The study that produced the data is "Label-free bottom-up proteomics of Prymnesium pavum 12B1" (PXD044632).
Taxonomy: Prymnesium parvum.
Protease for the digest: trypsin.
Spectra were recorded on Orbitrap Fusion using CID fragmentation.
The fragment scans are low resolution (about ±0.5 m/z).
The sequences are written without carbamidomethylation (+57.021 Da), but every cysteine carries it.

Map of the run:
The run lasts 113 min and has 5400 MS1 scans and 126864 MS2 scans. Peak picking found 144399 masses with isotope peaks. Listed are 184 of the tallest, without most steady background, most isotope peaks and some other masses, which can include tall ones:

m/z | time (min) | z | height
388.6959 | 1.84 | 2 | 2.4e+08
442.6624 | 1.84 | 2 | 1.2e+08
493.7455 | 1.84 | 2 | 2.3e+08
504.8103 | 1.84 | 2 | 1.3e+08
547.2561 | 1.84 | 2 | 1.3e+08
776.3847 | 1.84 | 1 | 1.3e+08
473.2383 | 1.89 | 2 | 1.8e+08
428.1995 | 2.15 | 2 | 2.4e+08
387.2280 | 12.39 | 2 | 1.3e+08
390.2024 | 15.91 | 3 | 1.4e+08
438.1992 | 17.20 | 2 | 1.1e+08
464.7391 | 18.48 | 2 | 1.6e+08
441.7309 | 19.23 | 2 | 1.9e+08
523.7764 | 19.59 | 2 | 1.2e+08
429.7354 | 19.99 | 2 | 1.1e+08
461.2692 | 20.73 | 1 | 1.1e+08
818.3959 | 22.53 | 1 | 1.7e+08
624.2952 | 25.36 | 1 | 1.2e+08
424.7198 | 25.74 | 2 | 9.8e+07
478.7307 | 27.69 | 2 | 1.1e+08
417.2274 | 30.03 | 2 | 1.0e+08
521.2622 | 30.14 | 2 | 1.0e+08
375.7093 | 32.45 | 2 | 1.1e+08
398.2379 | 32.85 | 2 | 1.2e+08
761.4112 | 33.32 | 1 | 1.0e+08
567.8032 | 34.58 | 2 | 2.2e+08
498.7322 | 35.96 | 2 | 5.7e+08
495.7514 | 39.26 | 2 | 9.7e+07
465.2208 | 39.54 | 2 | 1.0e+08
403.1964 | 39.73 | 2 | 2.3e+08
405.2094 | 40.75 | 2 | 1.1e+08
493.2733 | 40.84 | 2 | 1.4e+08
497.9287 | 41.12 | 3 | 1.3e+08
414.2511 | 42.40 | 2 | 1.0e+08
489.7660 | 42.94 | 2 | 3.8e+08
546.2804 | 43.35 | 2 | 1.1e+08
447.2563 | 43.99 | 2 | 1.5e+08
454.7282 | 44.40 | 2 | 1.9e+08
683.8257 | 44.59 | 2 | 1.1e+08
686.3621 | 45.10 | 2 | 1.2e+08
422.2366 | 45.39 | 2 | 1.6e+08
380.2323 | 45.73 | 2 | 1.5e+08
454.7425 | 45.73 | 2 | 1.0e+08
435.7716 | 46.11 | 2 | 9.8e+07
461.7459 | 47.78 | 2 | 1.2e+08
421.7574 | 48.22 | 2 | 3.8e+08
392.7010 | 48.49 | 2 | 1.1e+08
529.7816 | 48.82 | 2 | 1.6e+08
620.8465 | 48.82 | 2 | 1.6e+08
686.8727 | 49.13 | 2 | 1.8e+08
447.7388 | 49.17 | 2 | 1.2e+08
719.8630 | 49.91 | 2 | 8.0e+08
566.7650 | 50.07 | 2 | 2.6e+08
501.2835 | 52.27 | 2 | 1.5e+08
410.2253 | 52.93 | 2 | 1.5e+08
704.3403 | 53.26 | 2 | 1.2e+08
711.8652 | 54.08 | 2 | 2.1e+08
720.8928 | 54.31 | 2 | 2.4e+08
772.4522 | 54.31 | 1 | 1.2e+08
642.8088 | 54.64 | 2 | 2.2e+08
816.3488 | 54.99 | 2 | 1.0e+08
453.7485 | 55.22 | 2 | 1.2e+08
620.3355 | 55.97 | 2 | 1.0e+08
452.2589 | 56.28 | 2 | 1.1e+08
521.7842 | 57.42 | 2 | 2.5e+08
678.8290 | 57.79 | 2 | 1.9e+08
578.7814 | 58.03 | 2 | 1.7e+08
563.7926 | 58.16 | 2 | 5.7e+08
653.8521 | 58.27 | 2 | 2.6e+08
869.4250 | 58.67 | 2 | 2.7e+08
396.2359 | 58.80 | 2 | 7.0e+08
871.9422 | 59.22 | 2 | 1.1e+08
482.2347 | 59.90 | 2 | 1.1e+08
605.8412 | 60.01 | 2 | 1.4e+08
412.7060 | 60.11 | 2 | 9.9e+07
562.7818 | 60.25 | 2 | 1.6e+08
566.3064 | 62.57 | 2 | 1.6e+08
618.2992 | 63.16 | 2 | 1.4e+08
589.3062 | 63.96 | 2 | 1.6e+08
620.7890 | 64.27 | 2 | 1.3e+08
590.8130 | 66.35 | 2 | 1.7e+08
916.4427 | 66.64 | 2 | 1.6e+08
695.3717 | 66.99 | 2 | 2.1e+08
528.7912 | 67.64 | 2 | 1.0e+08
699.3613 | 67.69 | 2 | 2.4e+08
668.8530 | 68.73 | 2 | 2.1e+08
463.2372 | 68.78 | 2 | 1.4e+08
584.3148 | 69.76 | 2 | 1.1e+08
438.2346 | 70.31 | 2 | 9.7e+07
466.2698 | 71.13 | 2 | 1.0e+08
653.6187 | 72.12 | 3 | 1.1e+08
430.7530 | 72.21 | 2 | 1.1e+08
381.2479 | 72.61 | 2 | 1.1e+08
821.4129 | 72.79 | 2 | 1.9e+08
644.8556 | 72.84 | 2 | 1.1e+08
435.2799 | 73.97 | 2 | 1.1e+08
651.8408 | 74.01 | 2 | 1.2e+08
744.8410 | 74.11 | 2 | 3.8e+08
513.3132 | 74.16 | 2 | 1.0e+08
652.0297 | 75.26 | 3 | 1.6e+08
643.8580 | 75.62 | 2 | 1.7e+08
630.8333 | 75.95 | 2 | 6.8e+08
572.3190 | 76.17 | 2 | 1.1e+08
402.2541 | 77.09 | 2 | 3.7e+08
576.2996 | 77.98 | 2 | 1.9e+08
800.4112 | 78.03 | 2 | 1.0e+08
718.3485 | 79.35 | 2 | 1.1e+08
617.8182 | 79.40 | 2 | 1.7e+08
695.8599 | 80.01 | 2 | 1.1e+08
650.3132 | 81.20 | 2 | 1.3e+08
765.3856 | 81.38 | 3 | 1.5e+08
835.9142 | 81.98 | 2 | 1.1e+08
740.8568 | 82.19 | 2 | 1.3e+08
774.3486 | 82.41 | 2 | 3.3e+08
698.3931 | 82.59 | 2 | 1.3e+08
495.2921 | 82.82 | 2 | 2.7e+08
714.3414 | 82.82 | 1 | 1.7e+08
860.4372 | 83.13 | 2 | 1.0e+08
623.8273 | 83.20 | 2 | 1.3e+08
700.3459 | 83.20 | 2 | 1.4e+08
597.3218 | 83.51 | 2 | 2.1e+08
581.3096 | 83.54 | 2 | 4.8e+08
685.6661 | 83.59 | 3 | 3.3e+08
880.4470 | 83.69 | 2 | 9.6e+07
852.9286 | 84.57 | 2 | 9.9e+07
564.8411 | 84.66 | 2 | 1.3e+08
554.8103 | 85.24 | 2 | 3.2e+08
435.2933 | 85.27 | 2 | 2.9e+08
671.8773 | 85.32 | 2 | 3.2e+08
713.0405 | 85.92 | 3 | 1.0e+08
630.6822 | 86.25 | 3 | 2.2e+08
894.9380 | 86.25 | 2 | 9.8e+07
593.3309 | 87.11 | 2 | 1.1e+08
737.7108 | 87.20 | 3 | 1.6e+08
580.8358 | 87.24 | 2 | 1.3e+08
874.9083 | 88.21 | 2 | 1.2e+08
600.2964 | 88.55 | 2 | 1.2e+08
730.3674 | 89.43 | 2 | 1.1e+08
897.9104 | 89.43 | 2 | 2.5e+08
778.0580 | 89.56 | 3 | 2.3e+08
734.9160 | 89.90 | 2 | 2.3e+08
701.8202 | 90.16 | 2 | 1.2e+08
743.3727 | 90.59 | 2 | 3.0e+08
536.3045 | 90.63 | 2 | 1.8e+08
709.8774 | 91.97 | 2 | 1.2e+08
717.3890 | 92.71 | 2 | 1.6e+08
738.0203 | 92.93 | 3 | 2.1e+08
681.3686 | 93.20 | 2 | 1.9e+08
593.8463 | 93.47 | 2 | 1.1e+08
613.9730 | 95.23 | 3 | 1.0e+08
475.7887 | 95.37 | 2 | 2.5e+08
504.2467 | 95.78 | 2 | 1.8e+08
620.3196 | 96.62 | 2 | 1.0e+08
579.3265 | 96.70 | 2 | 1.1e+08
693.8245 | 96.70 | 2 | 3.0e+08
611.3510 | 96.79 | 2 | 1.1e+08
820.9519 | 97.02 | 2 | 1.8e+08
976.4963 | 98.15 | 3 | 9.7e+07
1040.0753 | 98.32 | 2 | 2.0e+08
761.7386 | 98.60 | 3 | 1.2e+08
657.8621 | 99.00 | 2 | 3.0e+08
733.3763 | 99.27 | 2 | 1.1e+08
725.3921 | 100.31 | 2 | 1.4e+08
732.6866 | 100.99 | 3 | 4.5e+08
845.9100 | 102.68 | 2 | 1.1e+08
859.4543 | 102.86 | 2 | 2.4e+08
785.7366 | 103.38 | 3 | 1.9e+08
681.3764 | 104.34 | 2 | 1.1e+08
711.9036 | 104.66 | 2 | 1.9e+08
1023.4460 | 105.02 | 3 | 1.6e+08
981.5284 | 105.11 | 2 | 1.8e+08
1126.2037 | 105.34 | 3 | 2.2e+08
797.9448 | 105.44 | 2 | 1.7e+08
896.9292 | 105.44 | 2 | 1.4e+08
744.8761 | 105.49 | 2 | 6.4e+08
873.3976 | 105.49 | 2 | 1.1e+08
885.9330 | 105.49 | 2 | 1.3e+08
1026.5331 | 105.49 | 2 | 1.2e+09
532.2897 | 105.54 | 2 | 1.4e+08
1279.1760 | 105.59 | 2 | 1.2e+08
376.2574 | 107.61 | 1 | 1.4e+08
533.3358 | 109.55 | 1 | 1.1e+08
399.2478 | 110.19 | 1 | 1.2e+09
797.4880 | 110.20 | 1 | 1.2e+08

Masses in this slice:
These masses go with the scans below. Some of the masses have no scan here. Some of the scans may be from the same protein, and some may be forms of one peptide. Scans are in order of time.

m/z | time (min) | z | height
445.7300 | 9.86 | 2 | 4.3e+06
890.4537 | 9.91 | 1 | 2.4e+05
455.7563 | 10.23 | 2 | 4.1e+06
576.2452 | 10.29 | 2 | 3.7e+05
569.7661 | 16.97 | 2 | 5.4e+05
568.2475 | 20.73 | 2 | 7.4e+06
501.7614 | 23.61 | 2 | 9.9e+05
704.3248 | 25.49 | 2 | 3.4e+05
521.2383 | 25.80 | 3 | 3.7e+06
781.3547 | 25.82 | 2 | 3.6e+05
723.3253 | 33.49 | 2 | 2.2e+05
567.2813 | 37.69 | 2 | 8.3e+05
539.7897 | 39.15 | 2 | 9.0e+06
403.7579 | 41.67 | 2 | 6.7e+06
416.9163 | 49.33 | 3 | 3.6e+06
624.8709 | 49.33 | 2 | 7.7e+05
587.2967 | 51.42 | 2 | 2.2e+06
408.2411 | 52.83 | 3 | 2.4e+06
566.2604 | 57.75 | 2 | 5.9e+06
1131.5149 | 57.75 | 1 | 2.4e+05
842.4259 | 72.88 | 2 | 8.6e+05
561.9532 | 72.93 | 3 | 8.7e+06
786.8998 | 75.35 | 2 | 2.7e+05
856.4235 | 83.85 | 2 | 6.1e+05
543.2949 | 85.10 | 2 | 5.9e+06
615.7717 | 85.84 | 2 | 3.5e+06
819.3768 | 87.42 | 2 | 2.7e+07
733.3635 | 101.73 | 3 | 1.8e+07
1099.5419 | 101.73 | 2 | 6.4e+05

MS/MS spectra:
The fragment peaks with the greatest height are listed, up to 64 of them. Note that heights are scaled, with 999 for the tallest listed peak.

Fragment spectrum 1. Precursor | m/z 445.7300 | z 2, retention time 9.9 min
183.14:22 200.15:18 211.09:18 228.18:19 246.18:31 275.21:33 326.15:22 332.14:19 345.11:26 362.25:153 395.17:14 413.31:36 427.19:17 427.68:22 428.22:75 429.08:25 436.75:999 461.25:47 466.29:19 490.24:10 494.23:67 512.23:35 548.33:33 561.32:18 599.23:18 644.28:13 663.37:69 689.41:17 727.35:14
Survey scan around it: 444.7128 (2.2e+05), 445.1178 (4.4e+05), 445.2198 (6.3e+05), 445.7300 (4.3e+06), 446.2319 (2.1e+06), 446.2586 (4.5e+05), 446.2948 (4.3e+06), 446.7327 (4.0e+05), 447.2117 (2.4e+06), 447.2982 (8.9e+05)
ID: QVDSVSGAK
P(correct): 99%
Interpreted peaks: 275.21 is y3 | 326.15 is b3-NH3 | 345.11 is y4-NH3 | 362.25 is y4 | 413.31 is b4-NH3 | 436.75 is precursor-H2O^2+ | 461.25 is y5 | 512.23 is b5-NH3 | 548.33 is y6 | 663.37 is y7

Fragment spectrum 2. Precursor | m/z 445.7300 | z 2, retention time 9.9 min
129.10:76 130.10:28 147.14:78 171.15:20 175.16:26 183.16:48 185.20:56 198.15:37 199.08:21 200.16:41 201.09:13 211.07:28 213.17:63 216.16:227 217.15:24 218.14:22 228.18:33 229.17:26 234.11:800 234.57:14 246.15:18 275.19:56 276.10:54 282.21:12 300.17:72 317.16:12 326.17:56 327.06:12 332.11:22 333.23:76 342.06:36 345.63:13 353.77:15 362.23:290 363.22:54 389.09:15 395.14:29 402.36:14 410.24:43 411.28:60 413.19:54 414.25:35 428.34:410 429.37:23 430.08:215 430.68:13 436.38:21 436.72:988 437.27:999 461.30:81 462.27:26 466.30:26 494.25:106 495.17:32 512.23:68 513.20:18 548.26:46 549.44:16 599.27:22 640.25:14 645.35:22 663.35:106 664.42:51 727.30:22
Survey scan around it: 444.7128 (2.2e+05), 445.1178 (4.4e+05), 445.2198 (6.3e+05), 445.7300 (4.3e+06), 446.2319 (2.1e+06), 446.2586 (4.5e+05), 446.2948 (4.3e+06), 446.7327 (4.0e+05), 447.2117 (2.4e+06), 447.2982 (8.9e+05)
Same precursor as scan 1 and at about the same time. Recurring here: that scan's y3, y4, y5, y6 and y7.
ID: QVDSVSGAK
P(correct): 99%
Interpreted peaks: 129.10 is y1-H2O | 147.14 is y1 | 211.07 is b2-NH3 | 218.14 is y2 | 228.18 is b2 | 275.19 is y3 | 326.17 is b3-NH3 | 362.23 is y4 | 363.22 is y4 iso1 | 413.19 is b4-NH3 | 430.08 is b4 | 436.72 is precursor-H2O^2+ | 461.30 is y5 | 462.27 is y5 iso1 | 512.23 is b5-NH3 | 513.20 is b5-NH3 iso1 | 548.26 is y6 | 549.44 is y6 iso1 | 599.27 is b6-NH3 | 663.35 is y7 | 664.42 is y7 iso1 | 727.30 is b8-NH3

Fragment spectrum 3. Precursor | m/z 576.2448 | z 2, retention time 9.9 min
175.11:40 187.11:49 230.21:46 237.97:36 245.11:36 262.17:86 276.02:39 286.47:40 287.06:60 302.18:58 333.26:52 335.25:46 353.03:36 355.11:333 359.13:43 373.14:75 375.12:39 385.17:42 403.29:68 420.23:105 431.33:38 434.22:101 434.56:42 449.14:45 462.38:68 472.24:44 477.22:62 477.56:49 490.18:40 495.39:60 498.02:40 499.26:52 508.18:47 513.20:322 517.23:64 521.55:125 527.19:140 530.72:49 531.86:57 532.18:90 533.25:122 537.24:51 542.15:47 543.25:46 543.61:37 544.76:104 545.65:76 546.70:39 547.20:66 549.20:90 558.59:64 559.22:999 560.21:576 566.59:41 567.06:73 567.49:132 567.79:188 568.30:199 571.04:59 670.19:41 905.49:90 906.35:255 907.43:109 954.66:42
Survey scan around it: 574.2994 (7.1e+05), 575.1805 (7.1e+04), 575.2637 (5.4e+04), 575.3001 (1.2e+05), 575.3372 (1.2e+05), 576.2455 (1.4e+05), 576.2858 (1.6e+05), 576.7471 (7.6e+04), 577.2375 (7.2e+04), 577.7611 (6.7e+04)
ID: VM(ox)GDSSPEADK
P(correct): 98%
Interpreted peaks: 262.17 is y2 | 333.26 is y3 | 462.38 is y4 | 527.19 is y10^2+ | 559.22 is y5 | 567.49 is precursor-H2O^2+ | 905.49 is y9

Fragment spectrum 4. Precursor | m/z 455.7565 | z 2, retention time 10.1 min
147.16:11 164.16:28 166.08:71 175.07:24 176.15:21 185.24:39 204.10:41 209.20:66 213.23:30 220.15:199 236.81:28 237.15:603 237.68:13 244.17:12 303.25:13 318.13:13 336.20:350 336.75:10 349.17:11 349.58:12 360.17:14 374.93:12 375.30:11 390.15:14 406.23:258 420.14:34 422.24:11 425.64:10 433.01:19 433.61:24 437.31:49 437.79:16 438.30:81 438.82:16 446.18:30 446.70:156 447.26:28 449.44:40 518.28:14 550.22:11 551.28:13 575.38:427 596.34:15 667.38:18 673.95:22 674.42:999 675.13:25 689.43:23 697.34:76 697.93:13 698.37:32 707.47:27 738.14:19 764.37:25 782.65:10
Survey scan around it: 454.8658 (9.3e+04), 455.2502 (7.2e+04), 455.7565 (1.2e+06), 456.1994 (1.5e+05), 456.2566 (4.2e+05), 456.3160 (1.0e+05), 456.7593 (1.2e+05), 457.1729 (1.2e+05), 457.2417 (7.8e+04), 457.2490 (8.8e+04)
ID: VHVGQSVGK
P(correct): 99%
Interpreted peaks: 204.10 is y2 | 209.20 is a2 | 220.15 is b2-NH3 | 237.15 is b2 | 336.20 is b3 | 406.23 is y8^2+ | 446.70 is precursor-H2O^2+ | 575.38 is y6 | 674.42 is y7 | 689.43 is b7-H2O | 707.47 is b7 | 764.37 is b8

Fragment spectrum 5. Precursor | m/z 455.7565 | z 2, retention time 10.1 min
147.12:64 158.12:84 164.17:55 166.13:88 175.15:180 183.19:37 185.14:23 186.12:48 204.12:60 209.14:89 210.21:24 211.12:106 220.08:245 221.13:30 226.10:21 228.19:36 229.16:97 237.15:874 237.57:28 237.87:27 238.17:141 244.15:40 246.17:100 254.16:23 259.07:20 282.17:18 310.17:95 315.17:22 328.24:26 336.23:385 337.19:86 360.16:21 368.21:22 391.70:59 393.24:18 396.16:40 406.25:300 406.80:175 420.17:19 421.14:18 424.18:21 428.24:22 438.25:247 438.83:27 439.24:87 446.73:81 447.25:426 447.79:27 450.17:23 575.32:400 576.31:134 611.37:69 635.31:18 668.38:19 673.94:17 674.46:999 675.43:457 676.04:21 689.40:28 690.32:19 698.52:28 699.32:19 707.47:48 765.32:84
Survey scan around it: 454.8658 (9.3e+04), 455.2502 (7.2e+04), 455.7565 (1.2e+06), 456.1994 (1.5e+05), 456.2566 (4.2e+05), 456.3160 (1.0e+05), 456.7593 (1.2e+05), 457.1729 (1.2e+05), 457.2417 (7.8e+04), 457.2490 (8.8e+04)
The same precursor as scan 4 and at about the same time. The peaks in common include that scan's b2, b3, b7, y2, y6, y7 and y8^2+.
ID: VHVGQSVGK
P(correct): 99%
Interpreted peaks: 147.12 is y1 | 186.12 is y2-H2O | 204.12 is y2 | 209.14 is a2 | 237.15 is b2 | 336.23 is b3 | 393.24 is b4 | 406.25 is y8^2+ | 447.25 is precursor-H2O^2+ | 575.32 is y6 | 576.31 is y6 iso1 | 674.46 is y7 | 675.43 is y7 iso1 | 689.40 is b7-H2O | 707.47 is b7

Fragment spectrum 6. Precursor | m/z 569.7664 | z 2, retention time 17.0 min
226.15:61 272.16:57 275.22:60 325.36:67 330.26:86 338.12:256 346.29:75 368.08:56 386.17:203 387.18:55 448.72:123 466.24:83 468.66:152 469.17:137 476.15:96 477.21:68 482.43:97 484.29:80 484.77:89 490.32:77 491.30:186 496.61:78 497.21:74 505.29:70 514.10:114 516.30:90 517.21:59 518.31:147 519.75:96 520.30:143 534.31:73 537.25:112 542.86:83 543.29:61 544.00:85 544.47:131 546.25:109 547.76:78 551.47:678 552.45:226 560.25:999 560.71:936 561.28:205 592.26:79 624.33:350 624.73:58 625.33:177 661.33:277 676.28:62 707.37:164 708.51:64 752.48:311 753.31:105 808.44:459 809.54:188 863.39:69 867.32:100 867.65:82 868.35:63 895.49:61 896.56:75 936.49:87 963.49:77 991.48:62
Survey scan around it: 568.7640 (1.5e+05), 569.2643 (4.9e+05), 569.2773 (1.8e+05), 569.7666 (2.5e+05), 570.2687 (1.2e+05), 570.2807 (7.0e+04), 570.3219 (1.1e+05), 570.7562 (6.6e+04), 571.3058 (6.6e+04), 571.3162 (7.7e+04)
ID: VGNDQGTQYR selected as M+1
P(correct): 99%
Interpreted peaks: 338.12 is y2 | 368.08 is b4-H2O | 386.17 is b4 | 387.18 is b4 iso1 | 466.24 is y3 | 491.30 is y8^2+ | 497.21 is b5-NH3 | 514.10 is b5 | 519.75 is y9^2+ | 543.29 is a6 | 560.25 is precursor-H2O^2+ | 624.33 is y5 | 752.48 is y6 | 753.31 is y6 iso1 | 867.32 is y7

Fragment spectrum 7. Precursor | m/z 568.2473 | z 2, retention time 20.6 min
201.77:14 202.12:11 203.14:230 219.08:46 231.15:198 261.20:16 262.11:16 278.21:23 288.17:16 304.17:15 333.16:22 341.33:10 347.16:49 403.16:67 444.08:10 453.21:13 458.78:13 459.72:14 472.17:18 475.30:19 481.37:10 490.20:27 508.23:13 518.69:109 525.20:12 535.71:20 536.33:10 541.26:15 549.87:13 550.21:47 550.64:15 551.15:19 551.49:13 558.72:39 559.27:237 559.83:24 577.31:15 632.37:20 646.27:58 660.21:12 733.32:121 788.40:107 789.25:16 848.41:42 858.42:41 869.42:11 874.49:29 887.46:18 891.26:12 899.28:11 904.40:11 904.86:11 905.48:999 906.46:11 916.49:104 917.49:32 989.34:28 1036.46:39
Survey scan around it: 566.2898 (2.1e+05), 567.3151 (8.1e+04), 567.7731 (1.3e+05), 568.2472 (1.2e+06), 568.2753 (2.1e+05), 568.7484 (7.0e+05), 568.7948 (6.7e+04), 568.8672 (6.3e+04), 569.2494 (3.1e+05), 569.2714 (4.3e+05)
ID: VMGDSSPEADK
P(correct): 99%
Interpreted peaks: 203.14 is a2 | 231.15 is b2 | 333.16 is y3 | 403.16 is b4 | 490.20 is b5 | 518.69 is y10^2+ | 733.32 is y7 | 848.41 is y8 | 874.49 is b9 | 905.48 is y9 | 906.46 is y9 iso1 | 989.34 is b10 | 1036.46 is y10

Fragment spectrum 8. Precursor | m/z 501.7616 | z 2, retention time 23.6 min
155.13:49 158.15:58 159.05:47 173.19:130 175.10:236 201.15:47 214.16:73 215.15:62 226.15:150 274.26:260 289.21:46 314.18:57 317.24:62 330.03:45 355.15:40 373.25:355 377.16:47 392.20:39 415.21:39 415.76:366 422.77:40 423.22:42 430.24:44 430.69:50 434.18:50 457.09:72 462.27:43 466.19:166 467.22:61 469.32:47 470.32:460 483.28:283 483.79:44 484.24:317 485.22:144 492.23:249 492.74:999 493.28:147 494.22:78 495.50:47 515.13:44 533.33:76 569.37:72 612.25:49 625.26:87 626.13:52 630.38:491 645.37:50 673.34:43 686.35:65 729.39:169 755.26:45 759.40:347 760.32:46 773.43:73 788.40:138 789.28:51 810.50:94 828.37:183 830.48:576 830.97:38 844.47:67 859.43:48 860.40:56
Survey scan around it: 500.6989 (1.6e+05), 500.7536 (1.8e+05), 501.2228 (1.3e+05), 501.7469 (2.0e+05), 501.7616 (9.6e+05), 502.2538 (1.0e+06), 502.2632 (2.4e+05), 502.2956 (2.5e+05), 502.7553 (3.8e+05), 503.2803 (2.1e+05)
ID: ATAEEQVVR
P(correct): 99%
Interpreted peaks: 155.13 is b2-H2O | 158.15 is y1-NH3 | 173.19 is b2 | 175.10 is y1 | 226.15 is b3-H2O | 274.26 is y2 | 355.15 is b4-H2O | 373.25 is y3 or b4 | 415.76 is y7^2+ | 466.19 is y8^2+ | 484.24 is b5-H2O | 492.74 is precursor-H2O^2+ | 630.38 is y5 | 729.39 is b7 | 759.40 is y6 | 760.32 is y6 iso1 | 810.50 is b8-H2O | 828.37 is b8 | 830.48 is y7

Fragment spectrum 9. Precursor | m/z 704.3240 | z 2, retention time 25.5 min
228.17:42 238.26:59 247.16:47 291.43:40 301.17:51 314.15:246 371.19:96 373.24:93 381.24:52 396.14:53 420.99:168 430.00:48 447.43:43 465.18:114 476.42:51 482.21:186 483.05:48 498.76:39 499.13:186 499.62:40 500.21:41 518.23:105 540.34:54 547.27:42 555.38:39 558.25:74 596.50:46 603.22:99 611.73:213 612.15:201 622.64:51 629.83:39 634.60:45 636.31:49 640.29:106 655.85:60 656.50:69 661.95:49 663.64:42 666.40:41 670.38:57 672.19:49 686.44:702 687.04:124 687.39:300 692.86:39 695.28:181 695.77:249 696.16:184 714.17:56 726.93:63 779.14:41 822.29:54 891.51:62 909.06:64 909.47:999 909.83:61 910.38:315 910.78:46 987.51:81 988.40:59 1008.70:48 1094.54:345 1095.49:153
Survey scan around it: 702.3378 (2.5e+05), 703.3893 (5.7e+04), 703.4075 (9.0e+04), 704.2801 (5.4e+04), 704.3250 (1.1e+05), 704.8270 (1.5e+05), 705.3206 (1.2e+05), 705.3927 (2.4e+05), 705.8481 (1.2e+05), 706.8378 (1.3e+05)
ID: NAQGQPAEGSSFSK
P(correct): 99%
Interpreted peaks: 314.15 is b3 | 371.19 is b4 | 381.24 is y3 | 482.21 is b5-NH3 | 483.05 is b5-NH3 iso1 | 499.13 is b5 | 555.38 is y5 | 611.73 is y12^2+ | 695.28 is precursor-H2O^2+ | 696.16 is precursor-NH3^2+ | 891.51 is y9-H2O | 909.47 is y9 | 1094.54 is y11 | 1095.49 is y11 iso1

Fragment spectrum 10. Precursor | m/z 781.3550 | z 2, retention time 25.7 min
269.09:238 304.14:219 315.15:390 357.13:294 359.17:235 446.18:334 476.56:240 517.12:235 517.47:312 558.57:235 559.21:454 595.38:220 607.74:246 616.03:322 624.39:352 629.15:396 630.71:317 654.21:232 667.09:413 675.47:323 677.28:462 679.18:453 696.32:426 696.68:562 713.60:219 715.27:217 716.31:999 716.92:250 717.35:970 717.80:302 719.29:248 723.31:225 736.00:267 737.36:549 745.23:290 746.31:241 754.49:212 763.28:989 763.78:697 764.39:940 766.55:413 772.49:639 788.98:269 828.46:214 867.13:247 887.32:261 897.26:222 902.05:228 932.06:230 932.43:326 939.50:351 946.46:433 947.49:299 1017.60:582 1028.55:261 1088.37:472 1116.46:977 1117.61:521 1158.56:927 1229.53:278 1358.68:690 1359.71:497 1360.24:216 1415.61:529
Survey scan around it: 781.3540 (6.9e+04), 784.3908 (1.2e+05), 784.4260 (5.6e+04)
ID: VACDVACRPEAEGK
P(correct): 99%
Interpreted peaks: 446.18 is b4 | 696.68 is y12^2+ | 772.49 is precursor-H2O^2+ | 932.43 is b8 | 946.46 is y8 | 947.49 is y8 iso1 | 1017.60 is y9 | 1116.46 is y10 | 1117.61 is y10 iso1 | 1158.56 is b10 | 1229.53 is b11 | 1358.68 is b12 | 1359.71 is b12 iso1 | 1415.61 is b13

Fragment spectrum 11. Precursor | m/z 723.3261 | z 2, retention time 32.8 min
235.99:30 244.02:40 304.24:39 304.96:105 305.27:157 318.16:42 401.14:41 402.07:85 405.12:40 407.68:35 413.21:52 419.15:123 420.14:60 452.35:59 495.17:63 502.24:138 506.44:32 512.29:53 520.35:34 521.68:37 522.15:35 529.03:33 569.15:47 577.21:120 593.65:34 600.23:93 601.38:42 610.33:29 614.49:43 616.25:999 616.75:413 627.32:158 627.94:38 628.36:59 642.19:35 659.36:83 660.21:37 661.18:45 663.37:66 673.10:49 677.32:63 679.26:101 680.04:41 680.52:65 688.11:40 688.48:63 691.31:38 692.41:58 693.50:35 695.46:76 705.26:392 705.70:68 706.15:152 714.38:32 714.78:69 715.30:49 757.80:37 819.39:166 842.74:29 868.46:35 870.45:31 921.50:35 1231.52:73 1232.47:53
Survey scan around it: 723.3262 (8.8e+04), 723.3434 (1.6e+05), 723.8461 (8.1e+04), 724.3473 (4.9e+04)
ID: unassigned

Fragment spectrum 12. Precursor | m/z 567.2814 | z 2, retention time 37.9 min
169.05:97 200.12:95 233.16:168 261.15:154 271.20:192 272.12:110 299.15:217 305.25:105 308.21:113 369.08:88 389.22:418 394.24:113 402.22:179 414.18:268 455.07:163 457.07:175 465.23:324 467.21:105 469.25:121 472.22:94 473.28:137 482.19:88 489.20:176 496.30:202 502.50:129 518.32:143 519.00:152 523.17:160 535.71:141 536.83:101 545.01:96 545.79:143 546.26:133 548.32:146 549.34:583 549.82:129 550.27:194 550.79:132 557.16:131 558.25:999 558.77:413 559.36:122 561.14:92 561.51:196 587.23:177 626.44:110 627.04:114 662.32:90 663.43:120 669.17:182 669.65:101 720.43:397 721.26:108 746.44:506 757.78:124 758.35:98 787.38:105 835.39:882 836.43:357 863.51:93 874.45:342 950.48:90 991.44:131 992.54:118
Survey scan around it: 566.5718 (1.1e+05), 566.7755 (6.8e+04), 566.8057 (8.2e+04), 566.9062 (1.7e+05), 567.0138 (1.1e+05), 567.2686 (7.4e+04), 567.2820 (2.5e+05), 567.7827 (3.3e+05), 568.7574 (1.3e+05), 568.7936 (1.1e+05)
ID: AAGVDGVVCSAK
P(correct): 99%
Interpreted peaks: 200.12 is b3 | 271.20 is a4 | 299.15 is b4 | 305.25 is y3 | 414.18 is b5 | 465.23 is y4 | 496.30 is y10^2+ | 546.26 is y5-H2O | 558.25 is precursor-H2O^2+ | 663.43 is y6 | 720.43 is y7 | 721.26 is y7 iso1 | 835.39 is y8 | 836.43 is y8 iso1 | 991.44 is y10

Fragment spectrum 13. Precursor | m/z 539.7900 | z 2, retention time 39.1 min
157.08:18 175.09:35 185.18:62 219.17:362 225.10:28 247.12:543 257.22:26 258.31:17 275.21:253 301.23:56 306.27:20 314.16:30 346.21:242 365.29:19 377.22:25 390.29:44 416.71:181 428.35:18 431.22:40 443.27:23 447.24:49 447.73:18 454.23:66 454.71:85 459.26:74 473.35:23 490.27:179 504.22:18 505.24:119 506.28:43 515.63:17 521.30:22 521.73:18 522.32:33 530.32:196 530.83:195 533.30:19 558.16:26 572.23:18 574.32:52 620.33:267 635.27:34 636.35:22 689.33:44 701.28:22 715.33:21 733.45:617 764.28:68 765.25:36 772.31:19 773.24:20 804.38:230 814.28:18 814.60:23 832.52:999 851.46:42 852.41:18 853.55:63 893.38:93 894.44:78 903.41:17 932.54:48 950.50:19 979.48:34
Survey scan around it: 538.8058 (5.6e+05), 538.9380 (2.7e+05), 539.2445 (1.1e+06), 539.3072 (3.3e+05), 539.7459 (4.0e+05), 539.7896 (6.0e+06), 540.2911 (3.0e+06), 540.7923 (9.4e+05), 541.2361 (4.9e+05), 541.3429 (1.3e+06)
ID: VFVIDDDKK
P(correct): 99%
Interpreted peaks: 219.17 is a2 | 247.12 is b2 | 257.22 is y2-H2O | 275.21 is y2 | 346.21 is b3 | 390.29 is y3 | 416.71 is y7^2+ | 459.26 is b4 | 490.27 is y8^2+ | 505.24 is y4 | 506.28 is y4 iso1 | 530.83 is precursor-H2O^2+ | 574.32 is b5 | 620.33 is y5 | 689.33 is b6 | 715.33 is y6-H2O | 733.45 is y6 | 804.38 is b7 | 832.52 is y7 | 932.54 is b8 | 979.48 is y8

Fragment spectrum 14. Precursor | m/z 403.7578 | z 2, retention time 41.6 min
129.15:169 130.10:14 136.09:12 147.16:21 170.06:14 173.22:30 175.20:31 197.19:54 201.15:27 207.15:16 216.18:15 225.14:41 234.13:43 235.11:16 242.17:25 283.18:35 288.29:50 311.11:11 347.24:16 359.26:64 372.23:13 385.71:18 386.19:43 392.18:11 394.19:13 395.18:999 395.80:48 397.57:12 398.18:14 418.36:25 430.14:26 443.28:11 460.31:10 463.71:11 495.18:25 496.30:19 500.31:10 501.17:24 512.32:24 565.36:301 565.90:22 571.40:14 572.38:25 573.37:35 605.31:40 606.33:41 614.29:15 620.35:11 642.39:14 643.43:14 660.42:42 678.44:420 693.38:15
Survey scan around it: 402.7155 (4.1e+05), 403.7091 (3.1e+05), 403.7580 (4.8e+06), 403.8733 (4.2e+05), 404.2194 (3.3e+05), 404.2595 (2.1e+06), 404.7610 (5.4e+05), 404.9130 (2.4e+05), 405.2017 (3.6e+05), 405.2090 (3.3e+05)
ID: KLFALSK
P(correct): 99%
Interpreted peaks: 129.15 is y1-H2O | 147.16 is y1 | 225.14 is b2-NH3 | 234.13 is y2 | 242.17 is b2 | 283.18 is y5^2+ | 395.18 is precursor-H2O^2+ | 418.36 is y4 | 565.36 is y5 | 573.37 is b5 | 678.44 is y6

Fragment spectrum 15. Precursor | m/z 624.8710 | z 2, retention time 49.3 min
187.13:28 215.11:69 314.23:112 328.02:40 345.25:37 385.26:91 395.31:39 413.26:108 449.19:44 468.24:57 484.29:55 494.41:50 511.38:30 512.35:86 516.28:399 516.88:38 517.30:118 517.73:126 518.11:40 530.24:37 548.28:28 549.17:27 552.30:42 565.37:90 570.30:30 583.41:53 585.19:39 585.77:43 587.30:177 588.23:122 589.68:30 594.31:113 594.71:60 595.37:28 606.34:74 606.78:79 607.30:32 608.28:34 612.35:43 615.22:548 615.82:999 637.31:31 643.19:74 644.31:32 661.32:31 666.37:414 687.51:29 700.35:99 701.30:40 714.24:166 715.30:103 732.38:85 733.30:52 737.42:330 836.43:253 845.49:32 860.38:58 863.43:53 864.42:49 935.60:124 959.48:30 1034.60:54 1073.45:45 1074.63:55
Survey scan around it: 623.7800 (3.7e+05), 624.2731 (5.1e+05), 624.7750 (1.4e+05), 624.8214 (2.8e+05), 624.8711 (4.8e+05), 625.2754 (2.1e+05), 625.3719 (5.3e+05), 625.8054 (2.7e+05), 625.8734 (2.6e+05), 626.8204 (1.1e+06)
ID: TIVVVAPSHGIR
P(correct): 99%
Interpreted peaks: 187.13 is a2 | 215.11 is b2 | 314.23 is b3 | 345.25 is y3 | 385.26 is a4 | 395.31 is b4-H2O | 413.26 is b4 | 468.24 is y9^2+ | 484.29 is a5 | 494.41 is b5-H2O | 512.35 is b5 | 517.73 is y10^2+ | 552.30 is y5-NH3 | 565.37 is b6-H2O | 583.41 is b6 | 615.82 is precursor-H2O^2+ | 666.37 is y6 | 737.42 is y7 | 836.43 is y8 | 935.60 is y9 | 1034.60 is y10 | 1074.63 is b11

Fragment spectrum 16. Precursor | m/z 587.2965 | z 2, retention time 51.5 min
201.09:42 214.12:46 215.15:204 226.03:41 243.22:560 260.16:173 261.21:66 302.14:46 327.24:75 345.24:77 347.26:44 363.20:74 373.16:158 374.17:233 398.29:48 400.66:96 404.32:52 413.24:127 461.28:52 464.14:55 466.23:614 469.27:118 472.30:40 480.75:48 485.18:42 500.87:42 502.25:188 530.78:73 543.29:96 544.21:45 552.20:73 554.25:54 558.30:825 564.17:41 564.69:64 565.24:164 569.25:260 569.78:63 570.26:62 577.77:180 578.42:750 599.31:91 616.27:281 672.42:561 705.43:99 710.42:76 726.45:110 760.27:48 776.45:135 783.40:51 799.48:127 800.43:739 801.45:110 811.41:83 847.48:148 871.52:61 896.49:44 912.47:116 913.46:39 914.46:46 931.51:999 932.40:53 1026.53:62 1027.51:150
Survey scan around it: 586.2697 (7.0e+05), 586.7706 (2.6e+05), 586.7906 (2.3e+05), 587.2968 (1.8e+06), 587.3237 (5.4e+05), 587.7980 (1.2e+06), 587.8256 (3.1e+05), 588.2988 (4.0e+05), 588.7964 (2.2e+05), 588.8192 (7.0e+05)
ID: LEMQNPGGSLK
P(correct): 99%
Interpreted peaks: 215.15 is a2 | 243.22 is b2 | 260.16 is y2 | 347.26 is y3 | 374.17 is b3 | 400.66 is y8^2+ | 404.32 is y4 | 461.28 is y5 | 466.23 is y9^2+ | 485.18 is b4-NH3 | 502.25 is b4 | 530.78 is y10^2+ | 558.30 is y6 | 578.42 is precursor-H2O^2+ | 599.31 is b5-NH3 | 616.27 is b5 | 672.42 is y7 | 783.40 is y8-NH3 | 800.43 is y8 | 801.45 is y8 iso1 | 896.49 is b9-H2O | 931.51 is y9 | 932.40 is y9 iso1 | 1027.51 is b10

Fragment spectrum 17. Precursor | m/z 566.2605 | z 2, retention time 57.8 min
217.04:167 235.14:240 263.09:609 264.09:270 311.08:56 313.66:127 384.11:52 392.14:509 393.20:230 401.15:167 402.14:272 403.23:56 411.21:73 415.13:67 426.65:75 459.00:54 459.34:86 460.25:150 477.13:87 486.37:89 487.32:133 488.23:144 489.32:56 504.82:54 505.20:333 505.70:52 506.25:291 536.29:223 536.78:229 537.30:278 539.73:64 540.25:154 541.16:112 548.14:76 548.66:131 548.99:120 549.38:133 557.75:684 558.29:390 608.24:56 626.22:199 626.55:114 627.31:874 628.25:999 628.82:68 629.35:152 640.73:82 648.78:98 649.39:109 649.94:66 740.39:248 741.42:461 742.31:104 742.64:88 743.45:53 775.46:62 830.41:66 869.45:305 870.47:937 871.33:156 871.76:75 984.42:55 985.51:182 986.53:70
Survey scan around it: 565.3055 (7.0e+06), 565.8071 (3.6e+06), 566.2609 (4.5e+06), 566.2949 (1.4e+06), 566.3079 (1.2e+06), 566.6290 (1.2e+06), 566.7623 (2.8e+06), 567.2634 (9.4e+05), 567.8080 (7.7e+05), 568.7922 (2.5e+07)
ID: FDELSETYK
P(correct): 99%
Interpreted peaks: 235.14 is a2 | 263.09 is b2 | 392.14 is b3 | 411.21 is y3 | 487.32 is b4-H2O | 505.20 is b4 | 540.25 is y4 | 557.75 is precursor-H2O^2+ | 627.31 is y5 | 740.39 is y6 | 869.45 is y7 | 984.42 is y8 | 985.51 is b8 | 986.53 is b8 iso1

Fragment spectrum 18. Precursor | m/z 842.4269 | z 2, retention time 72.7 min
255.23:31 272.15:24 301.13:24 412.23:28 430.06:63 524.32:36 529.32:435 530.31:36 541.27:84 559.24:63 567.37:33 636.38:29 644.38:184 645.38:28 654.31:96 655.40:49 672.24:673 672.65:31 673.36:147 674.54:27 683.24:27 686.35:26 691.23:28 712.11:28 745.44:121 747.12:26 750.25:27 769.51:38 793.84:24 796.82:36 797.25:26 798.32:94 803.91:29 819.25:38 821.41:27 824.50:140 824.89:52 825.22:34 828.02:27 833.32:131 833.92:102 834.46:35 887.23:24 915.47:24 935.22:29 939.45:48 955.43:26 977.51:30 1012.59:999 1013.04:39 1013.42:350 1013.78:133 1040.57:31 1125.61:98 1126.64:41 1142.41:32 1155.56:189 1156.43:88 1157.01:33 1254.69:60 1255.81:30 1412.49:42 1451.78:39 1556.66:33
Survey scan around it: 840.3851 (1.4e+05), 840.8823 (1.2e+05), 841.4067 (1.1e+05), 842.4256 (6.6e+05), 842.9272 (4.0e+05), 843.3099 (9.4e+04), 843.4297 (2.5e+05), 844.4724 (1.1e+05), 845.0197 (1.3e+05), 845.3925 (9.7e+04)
ID: KGDEEIPGLTDGSIPR
P(correct): 99%
Interpreted peaks: 255.23 is y2-NH3 | 272.15 is y2 | 301.13 is b3 | 412.23 is b4-H2O | 529.32 is y5 | 530.31 is y5 iso1 | 541.27 is b5-H2O | 559.24 is b5 | 644.38 is y6 | 645.38 is y6 iso1 | 654.31 is b6-H2O | 672.24 is b6 | 745.44 is y7 | 798.32 is a8 | 833.32 is precursor-H2O^2+ | 915.47 is y9 | 939.45 is b9 | 1012.59 is y10 | 1040.57 is b10 | 1125.61 is y11 | 1126.64 is y11 iso1 | 1155.56 is b11 | 1156.43 is b11 iso1 | 1254.69 is y12 | 1255.81 is y12 iso1

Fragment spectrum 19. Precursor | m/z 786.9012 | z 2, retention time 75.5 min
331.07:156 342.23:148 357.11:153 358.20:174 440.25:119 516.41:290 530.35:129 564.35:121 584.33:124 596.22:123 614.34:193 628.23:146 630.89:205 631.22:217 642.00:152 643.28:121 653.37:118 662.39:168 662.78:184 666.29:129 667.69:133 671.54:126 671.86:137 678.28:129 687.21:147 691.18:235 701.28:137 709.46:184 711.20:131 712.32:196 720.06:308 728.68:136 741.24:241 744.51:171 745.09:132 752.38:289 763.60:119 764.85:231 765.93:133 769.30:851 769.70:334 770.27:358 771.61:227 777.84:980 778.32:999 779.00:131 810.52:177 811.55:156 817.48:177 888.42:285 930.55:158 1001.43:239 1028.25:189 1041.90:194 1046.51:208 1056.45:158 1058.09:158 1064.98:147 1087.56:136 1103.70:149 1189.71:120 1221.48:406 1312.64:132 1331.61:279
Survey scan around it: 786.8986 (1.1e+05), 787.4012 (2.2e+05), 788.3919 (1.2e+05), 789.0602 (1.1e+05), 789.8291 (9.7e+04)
ID: LQTQTLDAWASNPK
P(correct): 20%
Also possible: AQIADDPVAFAEVAR 10%; something unlisted 70%
More than one sequence is compatible with the scan.
Interpreted peaks (best match): 358.20 is y3 | 516.41 is y5 | 666.29 is y12^2+ | 777.84 is precursor-H2O^2+ | 888.42 is y8 | 1001.43 is y9 | 1312.64 is b12-NH3 | 1331.61 is y12

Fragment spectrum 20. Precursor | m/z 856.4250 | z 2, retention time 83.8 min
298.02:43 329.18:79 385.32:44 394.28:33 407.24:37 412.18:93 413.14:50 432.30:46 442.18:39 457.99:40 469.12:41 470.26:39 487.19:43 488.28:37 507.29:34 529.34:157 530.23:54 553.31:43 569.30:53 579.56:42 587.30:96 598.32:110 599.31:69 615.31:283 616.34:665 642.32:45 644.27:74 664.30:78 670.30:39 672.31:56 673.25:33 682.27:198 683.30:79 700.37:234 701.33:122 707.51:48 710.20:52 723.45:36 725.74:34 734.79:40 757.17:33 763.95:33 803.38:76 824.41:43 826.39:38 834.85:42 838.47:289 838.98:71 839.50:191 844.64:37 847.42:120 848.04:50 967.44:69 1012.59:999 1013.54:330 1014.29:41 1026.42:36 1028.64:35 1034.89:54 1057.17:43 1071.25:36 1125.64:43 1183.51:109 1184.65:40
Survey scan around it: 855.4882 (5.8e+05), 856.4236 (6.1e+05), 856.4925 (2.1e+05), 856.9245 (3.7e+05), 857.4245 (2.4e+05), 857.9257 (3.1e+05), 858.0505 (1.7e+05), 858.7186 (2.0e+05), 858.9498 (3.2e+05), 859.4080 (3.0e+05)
ID: (fo)-KGDEEIPGLTDGSIPR
P(correct): 45%
Also possible: something unlisted 55%
Interpreted peaks: 329.18 is b3 | 385.32 is y3 | 529.34 is y5 | 530.23 is y5 iso1 | 569.30 is b5-H2O | 587.30 is b5 | 644.27 is y6 | 672.31 is a6 | 682.27 is b6-H2O | 700.37 is b6 | 701.33 is b6 iso1 | 826.39 is a8 | 847.42 is precursor-H2O^2+ | 967.44 is b9 | 1012.59 is y10 | 1013.54 is y10 iso1 | 1125.64 is y11 | 1183.51 is b11 | 1184.65 is b11 iso1

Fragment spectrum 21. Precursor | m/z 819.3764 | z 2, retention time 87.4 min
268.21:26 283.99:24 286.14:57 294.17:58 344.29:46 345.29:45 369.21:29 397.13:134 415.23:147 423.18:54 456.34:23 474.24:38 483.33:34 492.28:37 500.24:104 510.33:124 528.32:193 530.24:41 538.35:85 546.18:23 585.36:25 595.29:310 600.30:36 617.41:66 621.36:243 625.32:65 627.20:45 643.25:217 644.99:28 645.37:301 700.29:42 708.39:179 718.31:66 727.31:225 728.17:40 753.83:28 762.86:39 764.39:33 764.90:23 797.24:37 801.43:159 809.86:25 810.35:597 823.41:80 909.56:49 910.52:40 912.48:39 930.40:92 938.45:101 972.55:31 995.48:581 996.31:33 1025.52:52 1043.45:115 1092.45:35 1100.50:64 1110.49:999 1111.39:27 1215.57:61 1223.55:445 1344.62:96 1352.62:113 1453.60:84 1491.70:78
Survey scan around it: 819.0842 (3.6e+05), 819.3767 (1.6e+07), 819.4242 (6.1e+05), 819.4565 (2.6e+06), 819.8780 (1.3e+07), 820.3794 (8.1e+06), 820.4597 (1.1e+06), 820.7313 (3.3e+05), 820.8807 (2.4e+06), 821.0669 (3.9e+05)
ID: LATEIDGDDLGDEFK
P(correct): 99%
Interpreted peaks: 268.21 is b3-H2O | 286.14 is b3 | 294.17 is y2 | 397.13 is b4-H2O | 415.23 is b4 | 423.18 is y3 | 500.24 is a5 | 510.33 is b5-H2O | 528.32 is b5 | 538.35 is y4 | 595.29 is y5 | 625.32 is b6-H2O | 643.25 is b6 | 700.29 is b7 | 708.39 is y6 | 727.31 is y13^2+ | 762.86 is y14^2+ | 810.35 is precursor-H2O^2+ | 823.41 is y7 | 912.48 is b9-H2O | 930.40 is b9 | 938.45 is y8 | 995.48 is y9 | 996.31 is y9 iso1 | 1025.52 is b10-H2O | 1043.45 is b10 | 1092.45 is y10-H2O | 1100.50 is b11 | 1110.49 is y10 | 1111.39 is y10 iso1 | 1215.57 is b12 | 1223.55 is y11 | 1344.62 is b13 | 1352.62 is y12 | 1453.60 is y13 | 1491.70 is b14

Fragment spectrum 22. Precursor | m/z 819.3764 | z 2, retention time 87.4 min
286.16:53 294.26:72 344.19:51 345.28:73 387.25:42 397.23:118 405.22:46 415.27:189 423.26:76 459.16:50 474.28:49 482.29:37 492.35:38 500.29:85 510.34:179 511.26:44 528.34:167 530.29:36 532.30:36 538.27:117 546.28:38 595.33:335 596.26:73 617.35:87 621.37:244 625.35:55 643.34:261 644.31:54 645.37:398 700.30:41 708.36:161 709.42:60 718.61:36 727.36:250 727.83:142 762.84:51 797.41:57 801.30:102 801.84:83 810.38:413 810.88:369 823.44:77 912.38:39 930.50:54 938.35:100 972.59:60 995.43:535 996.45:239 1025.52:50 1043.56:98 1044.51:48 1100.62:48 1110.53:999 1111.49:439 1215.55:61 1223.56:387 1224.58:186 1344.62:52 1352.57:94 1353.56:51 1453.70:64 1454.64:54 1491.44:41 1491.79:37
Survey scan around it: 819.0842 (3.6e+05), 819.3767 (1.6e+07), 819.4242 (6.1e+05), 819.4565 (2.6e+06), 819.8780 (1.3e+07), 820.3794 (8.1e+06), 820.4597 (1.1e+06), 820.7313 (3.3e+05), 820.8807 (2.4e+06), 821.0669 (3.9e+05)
Same precursor as scan 21 and at about the same time. The peaks in common include scan 21's y8, y9, y10, y11, y12, y13, y13^2+ and y14^2+.
ID: LATEIDGDDLGDEFK
P(correct): 99%
Interpreted peaks: 286.16 is b3 | 294.26 is y2 | 387.25 is a4 | 397.23 is b4-H2O | 405.22 is y3-H2O | 415.27 is b4 | 423.26 is y3 | 500.29 is a5 | 510.34 is b5-H2O | 528.34 is b5 | 538.27 is y4 | 595.33 is y5 | 596.26 is y5 iso1 | 625.35 is b6-H2O | 643.34 is b6 | 644.31 is b6 iso1 | 700.30 is b7 | 708.36 is y6 | 709.42 is y6 iso1 | 727.36 is y13^2+ | 762.84 is y14^2+ | 797.41 is b8-H2O | 810.38 is precursor-H2O^2+ | 823.44 is y7 | 912.38 is b9-H2O | 930.50 is b9 | 938.35 is y8 | 995.43 is y9 | 996.45 is y9 iso1 | 1025.52 is b10-H2O | 1043.56 is b10 | 1044.51 is b10 iso1 | 1100.62 is b11 | 1110.53 is y10 | 1111.49 is y10 iso1 | 1215.55 is b12 | 1223.56 is y11 | 1224.58 is y11 iso1 | 1344.62 is b13 | 1352.57 is y12 | 1353.56 is y12 iso1 | 1453.70 is y13 | 1454.64 is y13 iso1 | 1491.79 is b14

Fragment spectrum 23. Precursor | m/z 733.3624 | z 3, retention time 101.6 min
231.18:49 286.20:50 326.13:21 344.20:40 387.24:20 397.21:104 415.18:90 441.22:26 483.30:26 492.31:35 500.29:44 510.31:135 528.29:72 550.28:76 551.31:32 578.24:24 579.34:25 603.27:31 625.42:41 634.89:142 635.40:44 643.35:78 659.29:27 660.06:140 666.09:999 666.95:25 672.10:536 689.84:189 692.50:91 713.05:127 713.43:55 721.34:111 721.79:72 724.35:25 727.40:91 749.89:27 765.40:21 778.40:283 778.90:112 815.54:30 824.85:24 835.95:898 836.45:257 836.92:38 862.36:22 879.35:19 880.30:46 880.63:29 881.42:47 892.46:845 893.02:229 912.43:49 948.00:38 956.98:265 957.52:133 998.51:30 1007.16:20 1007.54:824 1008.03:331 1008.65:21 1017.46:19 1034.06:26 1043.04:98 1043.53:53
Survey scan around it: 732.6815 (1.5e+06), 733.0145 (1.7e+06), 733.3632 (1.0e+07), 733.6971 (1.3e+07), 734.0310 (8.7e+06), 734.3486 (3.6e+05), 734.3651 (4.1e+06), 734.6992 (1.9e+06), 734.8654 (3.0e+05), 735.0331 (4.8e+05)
Relative to scan 21, this peptide measures about 560.33 Da heavier. Recurring here: scan 21's b3, b4, b5, b6 and b10. Shifted by that mass, divided by the ion's charge: scan 21's y13^2+ to 1007.54 (y18^2+ here), y14^2+ to 1043.04 (y19^2+ here).
ID: LATEIDGDDLGDEFKGYVLK
P(correct): 99%
Interpreted peaks: 286.20 is b3 | 397.21 is b4-H2O | 415.18 is b4 | 510.31 is b5-H2O | 528.29 is b5 | 578.24 is y10^2+ | 579.34 is y5 | 634.89 is y11^2+ | 643.35 is b6 | 672.10 is y18^3+ | 692.50 is y12^2+ | 727.40 is precursor-H2O^3+ | 749.89 is y13^2+ | 778.40 is y14^2+ | 815.54 is b8 | 835.95 is y15^2+ | 892.46 is y16^2+ | 956.98 is y17^2+ | 1007.54 is y18^2+ | 1043.04 is y19^2+ | 1043.53 is b10

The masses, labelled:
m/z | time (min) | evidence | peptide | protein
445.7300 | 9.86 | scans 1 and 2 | QVDSVSGAK | Thioredoxin domain-containing protein (A0AB34IWA8)
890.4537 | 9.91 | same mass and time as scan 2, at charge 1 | QVDSVSGAK | Thioredoxin domain-containing protein (A0AB34IWA8)
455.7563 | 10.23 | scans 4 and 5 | VHVGQSVGK | Tryptophan synthase beta chain-like PALP domain-containing protein (A0AB34KC13)
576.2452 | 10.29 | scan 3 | VM(ox)GDSSPEADK | Thioredoxin domain-containing protein (A0AB34IWA8)
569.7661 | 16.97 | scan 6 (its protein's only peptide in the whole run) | VGNDQGTQYR selected as M+1 | peptide-methionine (S)-S-oxide reductase (A0AB34JP35) (rests on one peptide)
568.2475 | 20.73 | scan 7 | VMGDSSPEADK | Thioredoxin domain-containing protein (A0AB34IWA8)
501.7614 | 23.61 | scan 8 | ATAEEQVVR | Orotidine 5'-phosphate decarboxylase (A0AB34IQP4)
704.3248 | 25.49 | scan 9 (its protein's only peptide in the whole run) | NAQGQPAEGSSFSK | Pre-mRNA-splicing factor 38 (A0AB34JYH0) (rests on one peptide)
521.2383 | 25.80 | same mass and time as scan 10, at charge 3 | VACDVACRPEAEGK | Tryptophan synthase beta chain-like PALP domain-containing protein (A0AB34KC13)
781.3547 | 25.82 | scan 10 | VACDVACRPEAEGK | Tryptophan synthase beta chain-like PALP domain-containing protein (A0AB34KC13)
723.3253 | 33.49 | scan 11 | no label | -
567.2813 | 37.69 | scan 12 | AAGVDGVVCSAK | Orotidine 5'-phosphate decarboxylase (A0AB34IQP4)
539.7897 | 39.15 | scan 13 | VFVIDDDKK | 40S ribosomal protein S6 (A0AB34IP16)
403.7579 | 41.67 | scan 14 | KLFALSK | 40S ribosomal protein S6 (A0AB34IP16)
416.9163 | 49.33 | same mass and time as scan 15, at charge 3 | TIVVVAPSHGIR | Tryptophan synthase beta chain-like PALP domain-containing protein (A0AB34KC13)
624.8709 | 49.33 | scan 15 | TIVVVAPSHGIR | Tryptophan synthase beta chain-like PALP domain-containing protein (A0AB34KC13)
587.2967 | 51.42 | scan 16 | LEMQNPGGSLK | Tryptophan synthase beta chain-like PALP domain-containing protein (A0AB34KC13)
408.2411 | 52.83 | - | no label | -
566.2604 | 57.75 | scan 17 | FDELSETYK | Thioredoxin domain-containing protein (A0AB34IWA8)
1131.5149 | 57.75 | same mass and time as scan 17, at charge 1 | FDELSETYK | Thioredoxin domain-containing protein (A0AB34IWA8)
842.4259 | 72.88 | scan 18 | KGDEEIPGLTDGSIPR | 40S ribosomal protein S6 (A0AB34IP16)
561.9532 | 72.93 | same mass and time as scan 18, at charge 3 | KGDEEIPGLTDGSIPR | 40S ribosomal protein S6 (A0AB34IP16)
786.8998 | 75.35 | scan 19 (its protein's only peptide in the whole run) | LQTQTLDAWASNPK (only a guess) | No apical meristem-associated C-terminal domain-containing protein (A0AB34IY43), if the peptide is right (rests on one peptide)
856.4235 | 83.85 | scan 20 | (fo)-KGDEEIPGLTDGSIPR (only a guess) | 40S ribosomal protein S6 (A0AB34IP16), if the peptide is right
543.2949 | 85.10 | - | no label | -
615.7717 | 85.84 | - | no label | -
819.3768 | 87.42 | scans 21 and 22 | LATEIDGDDLGDEFK | 40S ribosomal protein S6 (A0AB34IP16)
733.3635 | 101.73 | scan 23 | LATEIDGDDLGDEFKGYVLK | 40S ribosomal protein S6 (A0AB34IP16)
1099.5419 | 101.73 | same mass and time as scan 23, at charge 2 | LATEIDGDDLGDEFKGYVLK | 40S ribosomal protein S6 (A0AB34IP16)

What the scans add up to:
- Scans 1, 2, 3, 7 and 17: 3 peptides of Thioredoxin domain-containing protein (AB1Y20_008236, A0AB34IWA8). These scans cover residues 92-100, 107-117 and 138-146 of its 158 residues.
- Scans 4, 5, 10, 15 and 16: 4 peptides of Tryptophan synthase beta chain-like PALP domain-containing protein (AB1Y20_001679, A0AB34KC13). These scans cover residues 88-98, 264-272 and 341-366 of its 409 residues.
- Scans 8 and 12: 2 peptides of Orotidine 5'-phosphate decarboxylase (AB1Y20_012056, A0AB34IQP4). These scans cover residues 133-141 and 148-159 of its 235 residues.
- Scans 13, 14, 18, 21, 22 and 23: 5 peptides of 40S ribosomal protein S6 (AB1Y20_010605, A0AB34IP16). These scans cover residues 15-23, 32-51, 118-133 and 145-151 of its 246 residues. Scan 20 may belong here too.